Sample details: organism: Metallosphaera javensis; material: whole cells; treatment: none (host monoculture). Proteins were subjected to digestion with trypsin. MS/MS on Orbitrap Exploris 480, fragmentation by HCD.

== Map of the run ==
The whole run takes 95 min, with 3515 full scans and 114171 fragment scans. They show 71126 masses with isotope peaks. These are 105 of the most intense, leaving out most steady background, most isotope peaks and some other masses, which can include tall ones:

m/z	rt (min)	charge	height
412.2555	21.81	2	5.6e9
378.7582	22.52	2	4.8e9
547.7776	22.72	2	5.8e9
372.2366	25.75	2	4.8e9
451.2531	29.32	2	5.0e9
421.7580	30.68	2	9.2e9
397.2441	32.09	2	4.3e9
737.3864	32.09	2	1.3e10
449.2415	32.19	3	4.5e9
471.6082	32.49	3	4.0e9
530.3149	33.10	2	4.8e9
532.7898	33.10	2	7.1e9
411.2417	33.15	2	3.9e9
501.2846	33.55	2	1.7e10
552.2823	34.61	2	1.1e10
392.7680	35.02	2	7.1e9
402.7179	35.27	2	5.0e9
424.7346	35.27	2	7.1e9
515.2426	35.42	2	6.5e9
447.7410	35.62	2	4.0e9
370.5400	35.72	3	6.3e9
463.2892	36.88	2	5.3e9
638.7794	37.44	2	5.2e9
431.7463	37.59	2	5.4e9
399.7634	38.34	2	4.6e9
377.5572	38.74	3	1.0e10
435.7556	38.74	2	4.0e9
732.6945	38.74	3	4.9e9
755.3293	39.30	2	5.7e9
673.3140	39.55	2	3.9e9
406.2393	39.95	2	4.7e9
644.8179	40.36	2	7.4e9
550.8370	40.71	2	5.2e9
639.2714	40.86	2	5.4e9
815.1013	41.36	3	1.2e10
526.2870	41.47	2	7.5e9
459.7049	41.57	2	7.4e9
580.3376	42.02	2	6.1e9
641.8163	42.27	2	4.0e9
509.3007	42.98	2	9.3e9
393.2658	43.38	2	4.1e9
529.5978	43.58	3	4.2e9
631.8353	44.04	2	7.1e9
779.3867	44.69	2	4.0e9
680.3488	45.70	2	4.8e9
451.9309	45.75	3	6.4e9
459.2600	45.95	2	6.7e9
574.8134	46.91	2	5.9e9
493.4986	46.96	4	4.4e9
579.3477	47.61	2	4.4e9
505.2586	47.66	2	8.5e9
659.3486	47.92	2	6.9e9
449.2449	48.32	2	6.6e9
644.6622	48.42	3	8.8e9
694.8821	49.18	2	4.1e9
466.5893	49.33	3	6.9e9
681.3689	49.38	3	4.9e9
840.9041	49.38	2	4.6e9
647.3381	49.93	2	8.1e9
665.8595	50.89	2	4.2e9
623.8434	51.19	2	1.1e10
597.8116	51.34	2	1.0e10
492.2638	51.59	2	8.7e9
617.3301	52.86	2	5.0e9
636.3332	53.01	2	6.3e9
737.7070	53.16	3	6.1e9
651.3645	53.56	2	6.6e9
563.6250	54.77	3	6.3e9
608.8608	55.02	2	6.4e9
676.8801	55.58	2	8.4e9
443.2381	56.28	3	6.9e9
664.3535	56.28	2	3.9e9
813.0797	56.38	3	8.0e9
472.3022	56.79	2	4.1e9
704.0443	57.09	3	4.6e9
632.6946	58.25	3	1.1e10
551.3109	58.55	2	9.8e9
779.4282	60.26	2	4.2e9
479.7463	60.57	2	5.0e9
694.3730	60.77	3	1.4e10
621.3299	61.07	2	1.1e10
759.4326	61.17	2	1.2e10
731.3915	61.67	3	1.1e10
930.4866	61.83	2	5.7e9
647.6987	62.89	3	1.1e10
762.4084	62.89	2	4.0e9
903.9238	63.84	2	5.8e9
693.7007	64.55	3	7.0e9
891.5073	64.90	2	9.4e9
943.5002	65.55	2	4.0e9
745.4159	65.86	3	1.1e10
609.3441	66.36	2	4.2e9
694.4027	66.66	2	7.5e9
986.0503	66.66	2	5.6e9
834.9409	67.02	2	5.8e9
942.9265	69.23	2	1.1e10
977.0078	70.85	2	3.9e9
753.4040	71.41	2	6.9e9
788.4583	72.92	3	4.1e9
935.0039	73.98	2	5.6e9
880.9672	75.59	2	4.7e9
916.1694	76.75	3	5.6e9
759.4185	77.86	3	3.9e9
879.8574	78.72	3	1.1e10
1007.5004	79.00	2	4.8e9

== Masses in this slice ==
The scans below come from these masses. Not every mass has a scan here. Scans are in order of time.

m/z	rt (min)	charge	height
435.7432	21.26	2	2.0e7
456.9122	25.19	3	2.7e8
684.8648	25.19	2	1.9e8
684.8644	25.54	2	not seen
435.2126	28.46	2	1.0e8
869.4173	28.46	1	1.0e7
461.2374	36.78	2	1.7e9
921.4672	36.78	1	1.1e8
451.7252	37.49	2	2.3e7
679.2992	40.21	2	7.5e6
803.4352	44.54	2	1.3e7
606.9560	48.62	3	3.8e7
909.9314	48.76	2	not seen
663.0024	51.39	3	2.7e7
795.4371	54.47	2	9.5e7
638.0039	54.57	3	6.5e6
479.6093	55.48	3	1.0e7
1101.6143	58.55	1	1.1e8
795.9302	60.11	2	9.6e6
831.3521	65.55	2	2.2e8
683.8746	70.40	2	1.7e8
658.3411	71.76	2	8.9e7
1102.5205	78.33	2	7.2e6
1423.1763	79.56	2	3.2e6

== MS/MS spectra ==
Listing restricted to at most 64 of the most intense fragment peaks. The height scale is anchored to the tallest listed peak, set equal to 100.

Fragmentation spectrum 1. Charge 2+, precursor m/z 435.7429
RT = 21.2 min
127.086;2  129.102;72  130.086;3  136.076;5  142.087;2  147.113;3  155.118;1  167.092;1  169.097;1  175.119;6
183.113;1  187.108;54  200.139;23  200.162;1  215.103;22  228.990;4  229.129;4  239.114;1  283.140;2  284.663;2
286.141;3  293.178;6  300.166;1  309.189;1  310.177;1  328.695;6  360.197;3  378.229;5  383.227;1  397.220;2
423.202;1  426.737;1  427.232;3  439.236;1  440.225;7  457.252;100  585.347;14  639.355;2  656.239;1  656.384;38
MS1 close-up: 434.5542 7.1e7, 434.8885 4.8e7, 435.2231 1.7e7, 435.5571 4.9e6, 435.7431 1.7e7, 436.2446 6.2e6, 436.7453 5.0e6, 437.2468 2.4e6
Rank 1: DVAKPGQR
Confidence: confident, 99%
Peak identities: 175.119 y1 +R, 360.197 y3 +GQ, 457.252 y4 +P, 229.129 y4++, 585.347 y5 +K, 293.178 y5++, 656.384 y6 +A, 328.695 y6++, 378.229 y7++ +V, 215.103 b2 +DV, 286.141 b3 +A, 440.225 y4-NH3, 639.355 y6-NH3, 187.108 a2, 426.737 prec-H2O++, 427.232 prec-NH3++, 200.139 internal AK, 283.140 internal PGQ

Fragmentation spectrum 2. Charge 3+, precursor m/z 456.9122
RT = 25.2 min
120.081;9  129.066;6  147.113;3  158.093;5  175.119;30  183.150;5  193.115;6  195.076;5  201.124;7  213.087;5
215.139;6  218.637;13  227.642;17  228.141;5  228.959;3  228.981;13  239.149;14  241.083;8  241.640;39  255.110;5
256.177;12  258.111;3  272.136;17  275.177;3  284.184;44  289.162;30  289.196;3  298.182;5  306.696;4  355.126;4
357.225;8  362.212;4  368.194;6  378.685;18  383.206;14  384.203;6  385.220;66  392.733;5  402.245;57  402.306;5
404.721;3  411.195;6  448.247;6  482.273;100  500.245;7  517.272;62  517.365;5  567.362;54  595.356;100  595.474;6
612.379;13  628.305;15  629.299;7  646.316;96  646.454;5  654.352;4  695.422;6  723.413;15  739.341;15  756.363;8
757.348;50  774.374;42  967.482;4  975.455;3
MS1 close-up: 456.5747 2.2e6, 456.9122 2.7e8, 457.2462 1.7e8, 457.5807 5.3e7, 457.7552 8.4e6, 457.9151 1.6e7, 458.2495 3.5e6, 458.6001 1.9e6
Rank 1: VREPLQEDINR
Confidence: confident, 99%
Peak identities: 175.119 y1 +R, 289.162 y2 +N, 402.245 y3 +I, 517.272 y4 +D, 646.316 y5 +E, 774.374 y6 +Q, 256.177 b2 +VR, 385.220 b3 +E, 193.115 b3++, 482.273 b4 +P, 241.640 b4++, 595.356 b5 +L, 298.182 b5++, 723.413 b6 +Q, 362.212 b6++, 967.482 b8 +ED, 158.093 y1-NH3, 272.136 y2-NH3, 500.245 y4-NH3, 628.305 y5-H2O, 756.363 y6-H2O, 757.348 y6-NH3, 378.685 y6-H2O++, 239.149 b2-NH3, 120.081 b2-NH3++, 368.194 b3-NH3, 357.225 a3, 567.362 a5, 695.422 a6, 258.111 internal QE, 383.206 internal REP

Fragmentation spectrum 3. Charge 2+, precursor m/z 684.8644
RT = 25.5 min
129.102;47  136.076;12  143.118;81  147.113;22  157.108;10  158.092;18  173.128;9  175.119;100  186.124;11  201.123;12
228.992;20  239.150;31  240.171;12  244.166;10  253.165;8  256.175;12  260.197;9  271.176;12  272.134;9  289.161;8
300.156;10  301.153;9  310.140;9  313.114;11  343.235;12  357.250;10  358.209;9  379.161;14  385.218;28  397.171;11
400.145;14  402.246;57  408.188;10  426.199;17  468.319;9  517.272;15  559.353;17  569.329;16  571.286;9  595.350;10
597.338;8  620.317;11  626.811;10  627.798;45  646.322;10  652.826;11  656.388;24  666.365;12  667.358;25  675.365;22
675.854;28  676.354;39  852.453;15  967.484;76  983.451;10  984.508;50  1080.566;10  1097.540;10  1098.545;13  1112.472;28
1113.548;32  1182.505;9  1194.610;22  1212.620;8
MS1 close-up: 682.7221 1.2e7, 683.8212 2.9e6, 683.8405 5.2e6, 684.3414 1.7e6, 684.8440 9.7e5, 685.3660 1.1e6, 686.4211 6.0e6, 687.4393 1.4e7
The same neutral mass as scan 2, at another charge and at about the same time. Shared peaks include that scan's b3, b5, b8, y1, y2, y3, y4 and y5.
Rank 1: VREPLQEDINR
Confidence: confident, 99%
Peak identities: 175.119 y1 +R, 289.161 y2 +N, 402.246 y3 +I, 517.272 y4 +D, 646.322 y5 +E, 984.508 y8 +PLQ, 1113.548 y9 +E, 256.175 b2 +VR, 385.218 b3 +E, 595.350 b5 +PL, 852.453 b7 +QE, 967.484 b8 +D, 1080.566 b9 +I, 1194.610 b10 +N, 157.108 y1-H2O, 158.092 y1-NH3, 272.134 y2-NH3, 626.811 y10-NH3++, 239.150 b2-NH3, 675.854 prec-H2O++, 676.354 prec-NH3++

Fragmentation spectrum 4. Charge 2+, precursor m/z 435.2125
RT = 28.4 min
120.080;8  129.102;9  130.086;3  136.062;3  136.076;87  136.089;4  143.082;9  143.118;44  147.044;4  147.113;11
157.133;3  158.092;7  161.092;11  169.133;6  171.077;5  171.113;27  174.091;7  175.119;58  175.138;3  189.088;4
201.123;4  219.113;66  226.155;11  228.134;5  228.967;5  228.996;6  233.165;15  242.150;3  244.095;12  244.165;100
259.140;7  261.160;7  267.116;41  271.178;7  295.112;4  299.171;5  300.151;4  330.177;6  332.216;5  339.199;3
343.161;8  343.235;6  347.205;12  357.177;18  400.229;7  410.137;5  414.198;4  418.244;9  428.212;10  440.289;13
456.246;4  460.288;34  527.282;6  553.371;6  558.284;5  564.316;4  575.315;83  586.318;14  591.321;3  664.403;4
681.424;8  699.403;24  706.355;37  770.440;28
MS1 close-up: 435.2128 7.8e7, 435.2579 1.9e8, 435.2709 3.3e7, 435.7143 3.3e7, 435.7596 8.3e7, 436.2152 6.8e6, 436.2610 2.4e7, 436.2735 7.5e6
Rank 1: YMDIATR
Confidence: confident, 99%
Peak identities: 175.119 y1 +R, 347.205 y3 +AT, 460.288 y4 +I, 575.315 y5 +D, 706.355 y6 +M, 295.112 b2 +YM, 410.137 b3 +D, 158.092 y1-NH3, 259.140 y2-NH3, 330.177 y3-NH3, 558.284 y5-NH3, 267.116 a2, 136.076 Y immonium

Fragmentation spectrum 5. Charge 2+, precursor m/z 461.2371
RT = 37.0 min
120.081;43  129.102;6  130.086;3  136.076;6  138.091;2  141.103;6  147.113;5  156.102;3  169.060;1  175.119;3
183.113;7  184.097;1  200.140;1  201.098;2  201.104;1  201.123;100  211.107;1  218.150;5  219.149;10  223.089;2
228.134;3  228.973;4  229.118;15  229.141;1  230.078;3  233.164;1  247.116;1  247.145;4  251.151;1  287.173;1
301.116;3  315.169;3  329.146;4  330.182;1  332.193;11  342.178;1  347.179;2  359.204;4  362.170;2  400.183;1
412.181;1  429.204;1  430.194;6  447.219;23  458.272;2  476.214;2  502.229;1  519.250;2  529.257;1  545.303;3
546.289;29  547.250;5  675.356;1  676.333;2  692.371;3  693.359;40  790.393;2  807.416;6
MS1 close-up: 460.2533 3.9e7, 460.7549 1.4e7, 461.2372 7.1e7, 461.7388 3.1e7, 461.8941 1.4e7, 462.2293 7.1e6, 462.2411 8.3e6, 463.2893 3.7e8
Rank 1: DLFVDNAK
Confidence: confident, 99%
Peak identities: 147.113 y1 +K, 218.150 y2 +A, 332.193 y3 +N, 447.219 y4 +D, 546.289 y5 +V, 693.359 y6 +F, 347.179 y6++, 229.118 b2 +DL, 129.102 y1-H2O, 130.086 y1-NH3, 200.140 y2-H2O, 315.169 y3-NH3, 429.204 y4-H2O, 430.194 y4-NH3, 529.257 y5-NH3, 675.356 y6-H2O, 676.333 y6-NH3, 211.107 b2-H2O, 201.123 a2, 219.149 internal FV-CO, 230.078 internal DN, 247.145 internal FV, 301.116 internal DNA, 329.146 internal VDN, 362.170 internal FVD, 400.183 internal VDNA, 476.214 internal FVDN, 120.081 F immonium

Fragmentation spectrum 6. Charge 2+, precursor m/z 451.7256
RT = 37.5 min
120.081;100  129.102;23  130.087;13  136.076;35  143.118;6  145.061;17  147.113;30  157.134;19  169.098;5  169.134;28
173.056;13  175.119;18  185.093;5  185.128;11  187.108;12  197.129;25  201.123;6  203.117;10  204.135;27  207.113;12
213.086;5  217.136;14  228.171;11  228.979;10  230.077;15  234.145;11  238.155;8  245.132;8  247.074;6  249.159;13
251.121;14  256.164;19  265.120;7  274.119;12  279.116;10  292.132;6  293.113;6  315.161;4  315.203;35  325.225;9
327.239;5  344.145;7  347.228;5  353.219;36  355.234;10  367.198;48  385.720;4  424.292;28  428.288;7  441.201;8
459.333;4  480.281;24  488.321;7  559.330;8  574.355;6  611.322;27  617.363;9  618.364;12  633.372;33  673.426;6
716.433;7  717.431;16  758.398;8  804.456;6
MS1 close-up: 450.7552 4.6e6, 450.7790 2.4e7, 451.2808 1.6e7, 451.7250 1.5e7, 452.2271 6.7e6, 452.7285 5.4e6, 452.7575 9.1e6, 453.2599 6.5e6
Rank 1: GSFMIYGK
Confidence: confident, 99%
Peak identities: 147.113 y1 +K, 204.135 y2 +G, 367.198 y3 +Y, 480.281 y4 +I, 611.322 y5 +M, 758.398 y6 +F, 145.061 b2 +GS, 292.132 b3 +F, 129.102 y1-H2O, 130.087 y1-NH3, 187.108 y2-NH3, 274.119 b3-H2O, 120.081 F immonium, 136.076 Y immonium
Likely also present: DGGIMLPAK (2+, m/z 451.24): 173.056 b2, 230.077 b3, 315.203 y3, 428.288 y4, 559.330 y5

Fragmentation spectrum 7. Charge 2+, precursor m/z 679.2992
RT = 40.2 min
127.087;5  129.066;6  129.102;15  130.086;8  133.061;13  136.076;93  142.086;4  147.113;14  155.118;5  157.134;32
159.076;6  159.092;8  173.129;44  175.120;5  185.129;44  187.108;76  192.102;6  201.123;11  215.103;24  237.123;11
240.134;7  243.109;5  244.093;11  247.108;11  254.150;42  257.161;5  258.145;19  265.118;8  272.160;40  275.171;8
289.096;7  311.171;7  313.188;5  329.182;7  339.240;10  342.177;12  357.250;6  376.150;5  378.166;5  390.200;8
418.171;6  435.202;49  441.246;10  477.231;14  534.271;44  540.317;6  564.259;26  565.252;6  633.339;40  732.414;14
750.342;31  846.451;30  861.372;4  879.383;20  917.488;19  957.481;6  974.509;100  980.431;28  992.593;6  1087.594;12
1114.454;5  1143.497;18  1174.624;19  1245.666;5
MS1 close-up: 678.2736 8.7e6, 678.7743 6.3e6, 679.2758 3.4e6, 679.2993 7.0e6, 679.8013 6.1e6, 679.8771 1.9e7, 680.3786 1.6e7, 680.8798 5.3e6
Rank 1: DVYTEWSSNEK
Confidence: confident, 99%
Peak identities: 147.113 y1 +K, 390.200 y3 +NE, 477.231 y4 +S, 564.259 y5 +S, 750.342 y6 +W, 879.383 y7 +E, 980.431 y8 +T, 1143.497 y9 +Y, 215.103 b2 +DV, 378.166 b3 +Y, 129.102 y1-H2O, 130.086 y1-NH3, 258.145 y2-H2O, 861.372 y7-H2O, 187.108 a2, 136.076 Y immonium, 159.092 W immonium
Likely also present: LASIGANVVVC(+57.02)QK (2+, m/z 679.87): 185.129 b2, 272.160 b3, 275.171 y2, 435.202 y3, 534.271 y4, 633.339 y5, 846.451 y7, 917.488 y8, 974.509 y9, 1087.594 y10, 1174.624 y11, 1245.666 y12

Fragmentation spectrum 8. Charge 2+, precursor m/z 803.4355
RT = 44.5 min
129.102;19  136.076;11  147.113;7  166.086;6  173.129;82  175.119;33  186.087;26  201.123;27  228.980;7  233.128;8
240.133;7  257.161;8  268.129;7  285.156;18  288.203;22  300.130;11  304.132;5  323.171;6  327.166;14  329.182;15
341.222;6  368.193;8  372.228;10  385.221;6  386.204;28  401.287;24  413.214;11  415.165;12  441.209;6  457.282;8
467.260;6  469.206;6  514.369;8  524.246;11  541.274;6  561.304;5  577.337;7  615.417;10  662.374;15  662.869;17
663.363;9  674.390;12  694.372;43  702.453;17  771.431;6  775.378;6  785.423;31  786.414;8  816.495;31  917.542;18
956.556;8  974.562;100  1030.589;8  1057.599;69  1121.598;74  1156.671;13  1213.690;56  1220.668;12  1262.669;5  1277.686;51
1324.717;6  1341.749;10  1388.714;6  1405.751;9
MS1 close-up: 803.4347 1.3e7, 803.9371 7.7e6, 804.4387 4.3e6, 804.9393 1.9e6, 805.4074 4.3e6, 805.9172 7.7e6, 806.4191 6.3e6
Rank 1: SIQGVM(+15.99)GTNSTIILR
Confidence: confident, 99%
Peak identities: 175.119 y1 +R, 288.203 y2 +L, 401.287 y3 +I, 514.369 y4 +I, 615.417 y5 +T, 702.453 y6 +S, 816.495 y7 +N, 917.542 y8 +T, 974.562 y9 +G, 1121.598 y10 +M(+15.99), 561.304 y10++, 1220.668 y11 +V, 1277.686 y12 +G, 1405.751 y13 +Q, 201.123 b2 +SI, 329.182 b3 +Q, 386.204 b4 +G, 956.556 y9-H2O, 1057.599 y10-CH4SO, 1156.671 y11-CH4SO, 1213.690 y12-CH4SO, 1341.749 y13-CH4SO, 1388.714 y13-NH3, 694.372 y13-H2O++, 368.193 b4-H2O, 467.260 b5-H2O, 173.129 a2, 771.431 prec-CH4SO++, 186.087 internal QG, 285.156 internal QGV, 304.132 internal GVM(+15.99)

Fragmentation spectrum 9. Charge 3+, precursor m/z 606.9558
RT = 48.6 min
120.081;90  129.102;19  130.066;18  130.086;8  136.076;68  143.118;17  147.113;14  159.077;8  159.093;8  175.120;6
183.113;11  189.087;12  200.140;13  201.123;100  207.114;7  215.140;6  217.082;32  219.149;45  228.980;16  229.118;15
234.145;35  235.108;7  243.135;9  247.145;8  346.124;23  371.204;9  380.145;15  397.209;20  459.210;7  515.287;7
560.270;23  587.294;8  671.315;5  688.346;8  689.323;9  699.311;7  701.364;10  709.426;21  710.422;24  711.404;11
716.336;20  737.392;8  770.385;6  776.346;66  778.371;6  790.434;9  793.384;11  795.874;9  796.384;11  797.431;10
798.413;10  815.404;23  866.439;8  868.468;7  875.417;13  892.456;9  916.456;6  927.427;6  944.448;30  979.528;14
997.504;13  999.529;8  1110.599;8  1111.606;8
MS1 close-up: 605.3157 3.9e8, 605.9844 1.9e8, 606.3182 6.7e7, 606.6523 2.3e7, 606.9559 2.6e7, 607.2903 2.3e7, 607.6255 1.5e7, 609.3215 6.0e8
Rank 1: ELGKSWNEVSEYYSK
Confidence: confident, 99%
Peak identities: 147.113 y1 +K, 234.145 y2 +S, 397.209 y3 +Y, 560.270 y4 +Y, 689.323 y5 +E, 776.346 y6 +S, 875.417 y7 +V, 243.135 b2 +EL, 515.287 b5 +GKS, 701.364 b6 +W, 815.404 b7 +N, 944.448 b8 +E, 129.102 y1-H2O, 130.086 y1-NH3, 927.427 b8-NH3, 215.140 a2, 916.456 a8, 380.145 internal SEY, 136.076 Y immonium, 159.093 W immonium

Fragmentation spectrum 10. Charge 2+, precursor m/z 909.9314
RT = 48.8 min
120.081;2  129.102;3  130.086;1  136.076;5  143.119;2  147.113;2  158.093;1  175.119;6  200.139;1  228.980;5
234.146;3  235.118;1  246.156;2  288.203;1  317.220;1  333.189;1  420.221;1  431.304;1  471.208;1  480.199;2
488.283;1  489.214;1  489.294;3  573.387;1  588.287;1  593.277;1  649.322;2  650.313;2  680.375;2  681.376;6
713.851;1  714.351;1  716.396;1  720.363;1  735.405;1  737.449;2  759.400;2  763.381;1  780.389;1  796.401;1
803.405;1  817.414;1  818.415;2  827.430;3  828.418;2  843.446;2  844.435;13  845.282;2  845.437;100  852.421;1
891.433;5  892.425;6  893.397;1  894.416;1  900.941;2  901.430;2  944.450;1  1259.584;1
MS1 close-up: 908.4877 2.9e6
Same neutral mass as scan 9, in a different charge state and at about the same time. Recurring here: scan 9's b8, y1 and y2.
Rank 1: ELGKSWNEVSEYYSK
Confidence: fairly confident, 90%
Peak identities: 147.113 y1 +K, 234.146 y2 +S, 944.450 b8, 1259.584 b11 +VSE, 129.102 y1-H2O, 130.086 y1-NH3, 900.941 prec-H2O++, 901.430 prec-NH3++, 136.076 Y immonium

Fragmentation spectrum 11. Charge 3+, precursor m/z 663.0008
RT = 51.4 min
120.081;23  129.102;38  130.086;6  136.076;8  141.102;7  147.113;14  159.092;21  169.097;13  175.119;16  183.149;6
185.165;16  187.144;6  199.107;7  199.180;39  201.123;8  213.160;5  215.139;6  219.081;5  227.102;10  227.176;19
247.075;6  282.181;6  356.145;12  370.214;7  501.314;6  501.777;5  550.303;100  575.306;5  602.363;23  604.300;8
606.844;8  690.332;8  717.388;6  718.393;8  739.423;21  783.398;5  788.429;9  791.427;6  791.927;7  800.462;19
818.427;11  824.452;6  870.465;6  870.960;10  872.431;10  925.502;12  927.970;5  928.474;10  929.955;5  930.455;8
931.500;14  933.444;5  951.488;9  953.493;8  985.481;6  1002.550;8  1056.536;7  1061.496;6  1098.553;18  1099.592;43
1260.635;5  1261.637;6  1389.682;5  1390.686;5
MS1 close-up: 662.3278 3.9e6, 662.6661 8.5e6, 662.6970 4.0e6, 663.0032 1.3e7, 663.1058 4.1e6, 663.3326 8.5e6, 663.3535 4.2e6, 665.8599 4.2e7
Rank 1: KPEEIEGFMWHTVNLR picked at isotope +1
Confidence: confident, 99%
Peak identities: 175.119 y1 +R, 501.314 y4 +VNL, 602.363 y5 +T, 739.423 y6 +H, 370.214 y6++, 925.502 y7 +W, 1056.536 y8 +M, 1260.635 y10 +GF, 1389.682 y11 +E, 783.398 b7, 930.455 b8 +F, 1061.496 b9 +M, 169.097 b3-H2O++, 356.145 internal PEE, 120.081 F immonium, 159.092 W immonium, 1261.637 y10 isotope, 1390.686 y11 isotope

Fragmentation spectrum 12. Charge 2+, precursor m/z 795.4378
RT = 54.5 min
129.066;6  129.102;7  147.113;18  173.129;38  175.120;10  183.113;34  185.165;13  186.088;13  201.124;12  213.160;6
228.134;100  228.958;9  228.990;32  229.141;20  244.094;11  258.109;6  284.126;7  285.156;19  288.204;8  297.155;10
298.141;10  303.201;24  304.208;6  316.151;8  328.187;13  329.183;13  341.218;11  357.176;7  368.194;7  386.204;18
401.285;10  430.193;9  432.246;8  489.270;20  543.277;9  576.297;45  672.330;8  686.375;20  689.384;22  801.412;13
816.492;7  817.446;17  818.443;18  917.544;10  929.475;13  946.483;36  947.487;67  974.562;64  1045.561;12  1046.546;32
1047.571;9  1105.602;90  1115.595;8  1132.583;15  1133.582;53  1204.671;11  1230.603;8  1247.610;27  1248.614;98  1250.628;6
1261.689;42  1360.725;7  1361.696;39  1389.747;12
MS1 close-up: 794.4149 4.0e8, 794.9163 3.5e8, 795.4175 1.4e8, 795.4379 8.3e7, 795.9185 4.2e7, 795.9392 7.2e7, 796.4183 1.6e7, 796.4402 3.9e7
Relative to scan 8, the neutral mass is about 16.00 Da lighter. The peaks in common include scan 8's b3, b4, y1, y2, y3, y7, y8 and y9. Shifted by that mass: that scan's y10 to 1105.602, y11 to 1204.671, y12 to 1261.689, y13 to 1389.747.
Rank 1: SIQGVMGTNSTIILR
Confidence: confident, 99%
Peak identities: 175.120 y1 +R, 288.204 y2 +L, 401.285 y3 +I, 816.492 y7, 917.544 y8 +T, 974.562 y9 +G, 1105.602 y10 +M, 1204.671 y11 +V, 1261.689 y12 +G, 1389.747 y13 +Q, 201.124 b2 +SI, 329.183 b3 +Q, 386.204 b4 +G, 686.375 y13-H2O++, 183.113 b2-H2O, 368.194 b4-H2O, 173.129 a2, 285.156 internal QGV

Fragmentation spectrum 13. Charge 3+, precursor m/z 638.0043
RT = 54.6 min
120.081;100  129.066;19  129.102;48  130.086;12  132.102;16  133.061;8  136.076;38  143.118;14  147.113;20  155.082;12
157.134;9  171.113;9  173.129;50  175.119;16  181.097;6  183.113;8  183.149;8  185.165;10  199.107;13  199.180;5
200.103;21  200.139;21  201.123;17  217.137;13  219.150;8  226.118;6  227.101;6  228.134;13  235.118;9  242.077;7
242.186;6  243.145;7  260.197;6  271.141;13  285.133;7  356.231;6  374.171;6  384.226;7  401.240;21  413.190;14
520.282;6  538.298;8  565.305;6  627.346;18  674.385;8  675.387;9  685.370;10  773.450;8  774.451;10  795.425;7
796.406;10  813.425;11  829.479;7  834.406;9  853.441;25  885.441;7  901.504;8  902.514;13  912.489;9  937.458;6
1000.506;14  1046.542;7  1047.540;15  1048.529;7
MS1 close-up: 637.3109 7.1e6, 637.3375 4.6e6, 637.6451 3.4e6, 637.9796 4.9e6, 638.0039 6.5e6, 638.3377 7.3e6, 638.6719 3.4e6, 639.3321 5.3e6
Rank 1: AGAALKDPEFVQFHPTAL
Confidence: confident, 99%
Peak identities: 132.102 y1 +L, 401.240 y4 +PTA, 538.298 y5 +H, 685.370 y6 +F, 813.425 y7 +Q, 912.489 y8 +V, 129.066 b2 +AG, 200.103 b3 +A, 271.141 b4 +A, 384.226 b5 +L, 627.346 b7 +KD, 853.441 b9 +PE, 1000.506 b10 +F, 520.282 y5-H2O, 796.406 y7-NH3, 243.145 a4, 356.231 a5, 374.171 internal PEF, 413.190 internal QFH, 120.081 F immonium

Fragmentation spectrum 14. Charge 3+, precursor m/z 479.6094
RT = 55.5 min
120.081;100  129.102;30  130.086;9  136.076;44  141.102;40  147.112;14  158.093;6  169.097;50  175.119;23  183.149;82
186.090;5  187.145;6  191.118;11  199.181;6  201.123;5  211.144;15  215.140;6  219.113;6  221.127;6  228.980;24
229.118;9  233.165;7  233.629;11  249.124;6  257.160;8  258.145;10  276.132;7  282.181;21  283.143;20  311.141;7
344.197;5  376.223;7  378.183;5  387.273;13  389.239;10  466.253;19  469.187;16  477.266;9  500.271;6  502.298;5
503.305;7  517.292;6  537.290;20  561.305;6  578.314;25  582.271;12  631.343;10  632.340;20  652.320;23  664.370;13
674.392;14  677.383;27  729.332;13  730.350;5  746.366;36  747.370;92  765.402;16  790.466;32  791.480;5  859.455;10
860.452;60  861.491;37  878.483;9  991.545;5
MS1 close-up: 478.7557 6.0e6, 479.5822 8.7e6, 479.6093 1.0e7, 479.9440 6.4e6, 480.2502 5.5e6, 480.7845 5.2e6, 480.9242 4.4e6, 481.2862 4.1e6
Rank 1: AFVKDLVFQLEK
Confidence: confident, 99%
Peak identities: 147.112 y1 +K, 389.239 y3 +LE, 517.292 y4 +Q, 664.370 y5 +F, 991.545 y8 +DLV, 219.113 b2 +AF, 561.305 b5 +VKD, 674.392 b6 +L, 129.102 y1-H2O, 130.086 y1-NH3, 258.145 y2-H2O, 500.271 y4-NH3, 191.118 a2, 120.081 F immonium
Likely also present: YFFTIIDAPGHR (3+, m/z 479.58): 175.119 y1, 311.141 b2, 466.253 y4, 537.290 y5, 652.320 y6, 765.402 y7, 878.483 y8

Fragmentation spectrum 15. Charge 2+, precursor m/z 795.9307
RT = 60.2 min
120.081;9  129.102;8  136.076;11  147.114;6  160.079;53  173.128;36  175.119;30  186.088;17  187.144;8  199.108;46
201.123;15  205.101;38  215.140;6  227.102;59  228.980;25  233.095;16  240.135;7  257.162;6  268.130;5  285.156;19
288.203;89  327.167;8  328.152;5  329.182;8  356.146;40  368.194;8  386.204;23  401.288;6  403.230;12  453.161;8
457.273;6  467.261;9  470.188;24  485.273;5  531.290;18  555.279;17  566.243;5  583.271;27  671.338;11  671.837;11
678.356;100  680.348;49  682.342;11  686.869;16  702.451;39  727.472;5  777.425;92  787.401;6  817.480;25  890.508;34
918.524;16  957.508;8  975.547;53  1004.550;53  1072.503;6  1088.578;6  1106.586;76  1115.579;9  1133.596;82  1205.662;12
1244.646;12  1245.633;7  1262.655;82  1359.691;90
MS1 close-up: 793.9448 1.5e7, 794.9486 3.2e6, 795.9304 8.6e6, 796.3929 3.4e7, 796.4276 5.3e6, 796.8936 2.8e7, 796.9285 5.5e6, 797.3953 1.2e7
Against scan 12, the neutral mass is about 0.99 Da heavier. The peaks in common include that scan's b2, b3, b4, y1, y2 and y3. Shifted by that mass: scan 12's y7 to 817.480, y8 to 918.524, y9 to 975.547, y10 to 1106.586, y11 to 1205.662.
Rank 1: SIQGVMGTN(+0.98)STIILR
Confidence: confident, 99%
Peak identities: 175.119 y1 +R, 288.203 y2 +L, 401.288 y3 +I, 702.451 y6 +STI, 817.480 y7 +N(+0.98), 918.524 y8 +T, 975.547 y9 +G, 1106.586 y10 +M, 1205.662 y11 +V, 201.123 b2 +SI, 329.182 b3 +Q, 386.204 b4 +G, 485.273 b5 +V, 1088.578 y10-H2O, 686.869 y13-H2O++, 368.194 b4-H2O, 467.261 b5-H2O, 173.128 a2, 285.156 internal QGV

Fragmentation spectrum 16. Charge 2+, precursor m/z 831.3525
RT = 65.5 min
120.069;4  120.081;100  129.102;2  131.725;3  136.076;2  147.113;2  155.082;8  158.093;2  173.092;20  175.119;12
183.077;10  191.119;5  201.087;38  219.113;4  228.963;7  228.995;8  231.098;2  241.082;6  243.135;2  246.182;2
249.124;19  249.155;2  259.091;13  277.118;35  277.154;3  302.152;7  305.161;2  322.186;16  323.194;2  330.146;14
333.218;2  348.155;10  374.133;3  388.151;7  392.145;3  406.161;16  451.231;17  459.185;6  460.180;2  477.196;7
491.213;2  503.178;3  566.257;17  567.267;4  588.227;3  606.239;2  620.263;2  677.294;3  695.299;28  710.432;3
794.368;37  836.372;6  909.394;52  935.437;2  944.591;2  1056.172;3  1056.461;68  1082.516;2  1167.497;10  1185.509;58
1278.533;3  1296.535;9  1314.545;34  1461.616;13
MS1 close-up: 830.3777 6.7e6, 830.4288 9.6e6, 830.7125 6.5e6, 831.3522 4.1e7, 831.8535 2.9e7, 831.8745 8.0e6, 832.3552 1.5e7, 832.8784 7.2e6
Rank 1: EAFEEFDVEDQ(+0.98)FR
Confidence: confident, 99%
Peak identities: 175.119 y1 +R, 322.186 y2 +F, 451.231 y3 +Q(+0.98), 566.257 y4 +D, 695.299 y5 +E, 794.368 y6 +V, 909.394 y7 +D, 1056.461 y8 +F, 1185.509 y9 +E, 1314.545 y10 +E, 1461.616 y11 +F, 201.087 b2 +EA, 348.155 b3 +F, 477.196 b4 +E, 606.239 b5 +E, 158.093 y1-NH3, 305.161 y2-NH3, 677.294 y5-H2O, 1167.497 y9-H2O, 1296.535 y10-H2O, 183.077 b2-H2O, 330.146 b3-H2O, 459.185 b4-H2O, 588.227 b5-H2O, 173.092 a2, 191.119 internal AF-CO, 219.113 internal AF, 231.098 internal EE-CO, 241.082 internal EE-H2O, 249.124 internal FE-CO, 259.091 internal EE, 277.118 internal FE, 374.133 internal EFD-H2O, 388.151 internal FEE-H2O, 392.145 internal EFD, 406.161 internal FEE, 491.213 internal EFDV, 120.081 F immonium

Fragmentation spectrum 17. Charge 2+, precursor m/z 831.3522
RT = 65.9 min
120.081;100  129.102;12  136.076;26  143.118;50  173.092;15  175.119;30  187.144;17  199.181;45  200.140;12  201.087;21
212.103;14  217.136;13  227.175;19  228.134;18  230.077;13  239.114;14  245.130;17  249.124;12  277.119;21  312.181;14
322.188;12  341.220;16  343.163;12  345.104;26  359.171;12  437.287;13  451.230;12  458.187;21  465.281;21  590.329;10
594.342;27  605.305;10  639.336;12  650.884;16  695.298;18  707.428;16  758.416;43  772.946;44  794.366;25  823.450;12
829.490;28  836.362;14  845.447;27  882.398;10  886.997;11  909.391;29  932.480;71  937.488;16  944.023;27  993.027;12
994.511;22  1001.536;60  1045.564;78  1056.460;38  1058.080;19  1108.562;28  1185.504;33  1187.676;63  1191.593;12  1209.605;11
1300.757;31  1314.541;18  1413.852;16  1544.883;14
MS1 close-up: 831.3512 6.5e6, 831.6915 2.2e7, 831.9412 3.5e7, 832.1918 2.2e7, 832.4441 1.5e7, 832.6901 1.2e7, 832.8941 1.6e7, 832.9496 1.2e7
Same precursor as scan 16 and at about the same time. Shared peaks include scan 16's y2, y3, y5, y6, y7, y8, y9 and y10.
Rank 1: EAFEEFDVEDQ(+0.98)FR
Confidence: confident, 99%
Peak identities: 175.119 y1 +R, 322.188 y2 +F, 451.230 y3 +Q(+0.98), 695.298 y5 +ED, 794.366 y6 +V, 909.391 y7 +D, 1056.460 y8 +F, 1185.504 y9 +E, 1314.541 y10 +E, 201.087 b2 +EA, 173.092 a2, 120.081 F immonium

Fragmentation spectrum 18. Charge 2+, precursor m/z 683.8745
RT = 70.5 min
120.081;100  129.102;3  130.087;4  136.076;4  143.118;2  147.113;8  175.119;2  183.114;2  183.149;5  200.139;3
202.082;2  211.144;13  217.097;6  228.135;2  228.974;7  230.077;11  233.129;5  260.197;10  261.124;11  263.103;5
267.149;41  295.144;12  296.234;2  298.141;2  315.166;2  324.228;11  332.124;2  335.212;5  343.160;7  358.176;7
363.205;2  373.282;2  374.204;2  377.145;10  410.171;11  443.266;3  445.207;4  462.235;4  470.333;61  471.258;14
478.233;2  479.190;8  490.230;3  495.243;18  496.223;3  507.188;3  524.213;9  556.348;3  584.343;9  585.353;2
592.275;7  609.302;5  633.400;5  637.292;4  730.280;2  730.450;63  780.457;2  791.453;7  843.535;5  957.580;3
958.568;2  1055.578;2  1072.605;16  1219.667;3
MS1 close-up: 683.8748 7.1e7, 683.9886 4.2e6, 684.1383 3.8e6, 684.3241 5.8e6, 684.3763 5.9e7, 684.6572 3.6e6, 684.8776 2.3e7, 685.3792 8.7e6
Rank 1: FFDNIPYPLIK
Confidence: confident, 99%
Peak identities: 147.113 y1 +K, 260.197 y2 +I, 373.282 y3 +L, 470.333 y4 +P, 633.400 y5 +Y, 730.450 y6 +P, 843.535 y7 +I, 957.580 y8 +N, 1072.605 y9 +D, 1219.667 y10 +F, 295.144 b2 +FF, 410.171 b3 +D, 524.213 b4 +N, 129.102 y1-H2O, 130.087 y1-NH3, 1055.578 y9-NH3, 507.188 b4-NH3, 267.149 a2, 496.223 a4, 183.149 internal IP-CO, 200.139 internal NI-CO, 202.082 internal DN-CO, 211.144 internal IP, 228.135 internal NI, 230.077 internal DN, 233.129 internal PY-CO, 261.124 internal PY, 263.103 internal FD, 324.228 internal PLI, 343.160 internal DNI, 358.176 internal PYP, 377.145 internal FDN, 471.258 internal IPYP, 490.230 internal FDNI, 584.343 internal PYPLI, 120.081 F immonium, 136.076 Y immonium

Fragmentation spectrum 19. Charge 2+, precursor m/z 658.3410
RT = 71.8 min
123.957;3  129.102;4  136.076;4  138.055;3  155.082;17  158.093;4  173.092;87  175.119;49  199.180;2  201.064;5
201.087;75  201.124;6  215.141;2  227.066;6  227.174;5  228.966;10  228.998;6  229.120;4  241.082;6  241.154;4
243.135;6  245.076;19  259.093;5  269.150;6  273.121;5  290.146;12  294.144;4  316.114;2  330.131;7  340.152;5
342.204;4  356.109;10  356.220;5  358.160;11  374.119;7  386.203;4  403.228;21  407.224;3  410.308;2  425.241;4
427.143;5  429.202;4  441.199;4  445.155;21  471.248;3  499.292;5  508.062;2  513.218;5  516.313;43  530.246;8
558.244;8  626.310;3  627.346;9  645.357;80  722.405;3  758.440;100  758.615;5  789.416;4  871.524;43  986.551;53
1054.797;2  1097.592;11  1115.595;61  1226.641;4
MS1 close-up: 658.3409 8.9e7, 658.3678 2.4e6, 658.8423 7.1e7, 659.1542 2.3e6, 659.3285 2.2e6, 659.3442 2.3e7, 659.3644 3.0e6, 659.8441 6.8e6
Rank 1: AEEDLLELLDR
Confidence: confident, 99%
Peak identities: 175.119 y1 +R, 290.146 y2 +D, 403.228 y3 +L, 516.313 y4 +L, 645.357 y5 +E, 758.440 y6 +L, 871.524 y7 +L, 986.551 y8 +D, 1115.595 y9 +E, 201.087 b2 +AE, 330.131 b3 +E, 445.155 b4 +D, 558.244 b5 +L, 158.093 y1-NH3, 273.121 y2-NH3, 386.203 y3-NH3, 499.292 y4-NH3, 627.346 y5-H2O, 1097.592 y9-H2O, 427.143 b4-H2O, 173.092 a2, 530.246 a5, 199.180 internal LL-CO, 201.124 internal DL-CO, 227.066 internal ED-H2O, 227.174 internal LL, 229.120 internal DL, 241.082 internal EE-H2O, 243.135 internal LE, 245.076 internal ED, 259.093 internal EE, 340.152 internal EDL-H2O, 342.204 internal DLL, 356.109 internal EED-H2O, 356.220 internal LLE, 358.160 internal EDL, 374.119 internal EED, 471.248 internal EDLL

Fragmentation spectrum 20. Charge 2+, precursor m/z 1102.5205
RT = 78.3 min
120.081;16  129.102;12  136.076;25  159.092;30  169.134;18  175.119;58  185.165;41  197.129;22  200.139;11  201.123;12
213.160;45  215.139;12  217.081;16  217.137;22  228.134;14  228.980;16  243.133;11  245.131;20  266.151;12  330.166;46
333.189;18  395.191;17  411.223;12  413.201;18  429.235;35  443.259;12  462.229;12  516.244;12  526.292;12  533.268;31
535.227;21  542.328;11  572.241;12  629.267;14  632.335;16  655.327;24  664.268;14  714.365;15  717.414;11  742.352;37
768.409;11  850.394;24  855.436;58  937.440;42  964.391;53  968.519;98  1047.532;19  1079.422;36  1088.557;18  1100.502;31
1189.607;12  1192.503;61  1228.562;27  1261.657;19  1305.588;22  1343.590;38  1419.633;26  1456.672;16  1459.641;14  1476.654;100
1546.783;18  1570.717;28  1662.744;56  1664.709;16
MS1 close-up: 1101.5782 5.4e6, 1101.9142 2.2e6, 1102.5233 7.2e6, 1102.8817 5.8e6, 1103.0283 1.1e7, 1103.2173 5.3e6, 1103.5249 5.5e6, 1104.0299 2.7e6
Rank 1: VLTDLWGNILDNWENMDR
Confidence: confident, 99%
Peak identities: 175.119 y1 +R, 535.227 y4 +NMD, 664.268 y5 +E, 964.391 y7 +NW, 1079.422 y8 +D, 1192.503 y9 +L, 1305.588 y10 +I, 1419.633 y11 +N, 1476.654 y12 +G, 1662.744 y13 +W, 213.160 b2 +VL, 429.235 b4 +TD, 411.223 b4-H2O, 185.165 a2, 330.166 internal LTD, 516.244 internal TDLW, 159.092 W immonium

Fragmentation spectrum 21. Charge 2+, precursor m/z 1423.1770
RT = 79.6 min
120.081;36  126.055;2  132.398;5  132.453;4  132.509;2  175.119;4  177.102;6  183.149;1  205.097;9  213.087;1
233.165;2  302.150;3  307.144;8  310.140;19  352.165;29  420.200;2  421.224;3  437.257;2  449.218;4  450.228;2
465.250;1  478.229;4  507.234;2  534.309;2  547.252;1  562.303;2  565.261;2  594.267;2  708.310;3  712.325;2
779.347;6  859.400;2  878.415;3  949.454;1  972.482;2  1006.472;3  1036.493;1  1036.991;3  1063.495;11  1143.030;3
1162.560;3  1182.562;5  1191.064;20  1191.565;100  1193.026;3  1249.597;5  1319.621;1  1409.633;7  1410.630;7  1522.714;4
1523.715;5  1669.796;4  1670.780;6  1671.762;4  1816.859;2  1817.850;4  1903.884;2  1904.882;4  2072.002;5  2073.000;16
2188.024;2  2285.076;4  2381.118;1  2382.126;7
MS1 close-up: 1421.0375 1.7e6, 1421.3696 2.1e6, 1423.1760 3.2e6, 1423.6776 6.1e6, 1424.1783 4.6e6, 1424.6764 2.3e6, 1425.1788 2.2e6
Rank 1: GFFLPPDPASFFLC(+57.02)SVGGAVANSSGGMR
Confidence: confident, 99%
Peak identities: 175.119 y1 +R, 420.200 y4 +GGM, 507.234 y5 +S, 594.267 y6 +S, 708.310 y7 +N, 779.347 y8 +A, 878.415 y9 +V, 949.454 y10 +A, 1006.472 y11 +G, 1063.495 y12 +G, 1162.560 y13 +V, 1249.597 y14 +S, 1409.633 y15 +C(+57.02), 1522.714 y16 +L, 1669.796 y17 +F, 1816.859 y18 +F, 1903.884 y19 +S, 1036.493 y21++ +PA, 2381.118 y24 +PPD, 1191.064 y24++, 205.097 b2 +GF, 352.165 b3 +F, 465.250 b4 +L, 562.303 b5 +P, 177.102 a2, 437.257 a4, 534.309 a5, 213.087 internal PD, 310.140 internal PPD, 478.229 internal PPDPA, 565.261 internal PPDPAS, 120.081 F immonium, 1036.991 y21++ isotope, 1410.630 y15 isotope, 1523.715 y16 isotope, 1817.850 y18 isotope

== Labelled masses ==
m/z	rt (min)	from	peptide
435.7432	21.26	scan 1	DVAKPGQR
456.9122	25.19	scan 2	VREPLQEDINR
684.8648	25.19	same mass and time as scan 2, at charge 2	VREPLQEDINR
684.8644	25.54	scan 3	VREPLQEDINR
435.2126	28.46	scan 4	YMDIATR
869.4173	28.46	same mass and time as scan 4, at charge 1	YMDIATR
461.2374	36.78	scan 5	DLFVDNAK
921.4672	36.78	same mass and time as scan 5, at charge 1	DLFVDNAK
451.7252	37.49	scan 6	GSFMIYGK
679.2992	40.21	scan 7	DVYTEWSSNEK
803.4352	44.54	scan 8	SIQGVM(+15.99)GTNSTIILR
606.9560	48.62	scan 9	ELGKSWNEVSEYYSK
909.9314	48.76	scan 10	ELGKSWNEVSEYYSK
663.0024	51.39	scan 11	KPEEIEGFMWHTVNLR picked at isotope +1
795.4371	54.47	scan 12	SIQGVMGTNSTIILR
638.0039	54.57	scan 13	AGAALKDPEFVQFHPTAL
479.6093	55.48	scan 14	AFVKDLVFQLEK
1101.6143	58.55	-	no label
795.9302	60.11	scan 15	SIQGVMGTN(+0.98)STIILR
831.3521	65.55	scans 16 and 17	EAFEEFDVEDQ(+0.98)FR
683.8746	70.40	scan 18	FFDNIPYPLIK
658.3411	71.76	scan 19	AEEDLLELLDR
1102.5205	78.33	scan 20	VLTDLWGNILDNWENMDR
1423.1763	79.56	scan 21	GFFLPPDPASFFLC(+57.02)SVGGAVANSSGGMR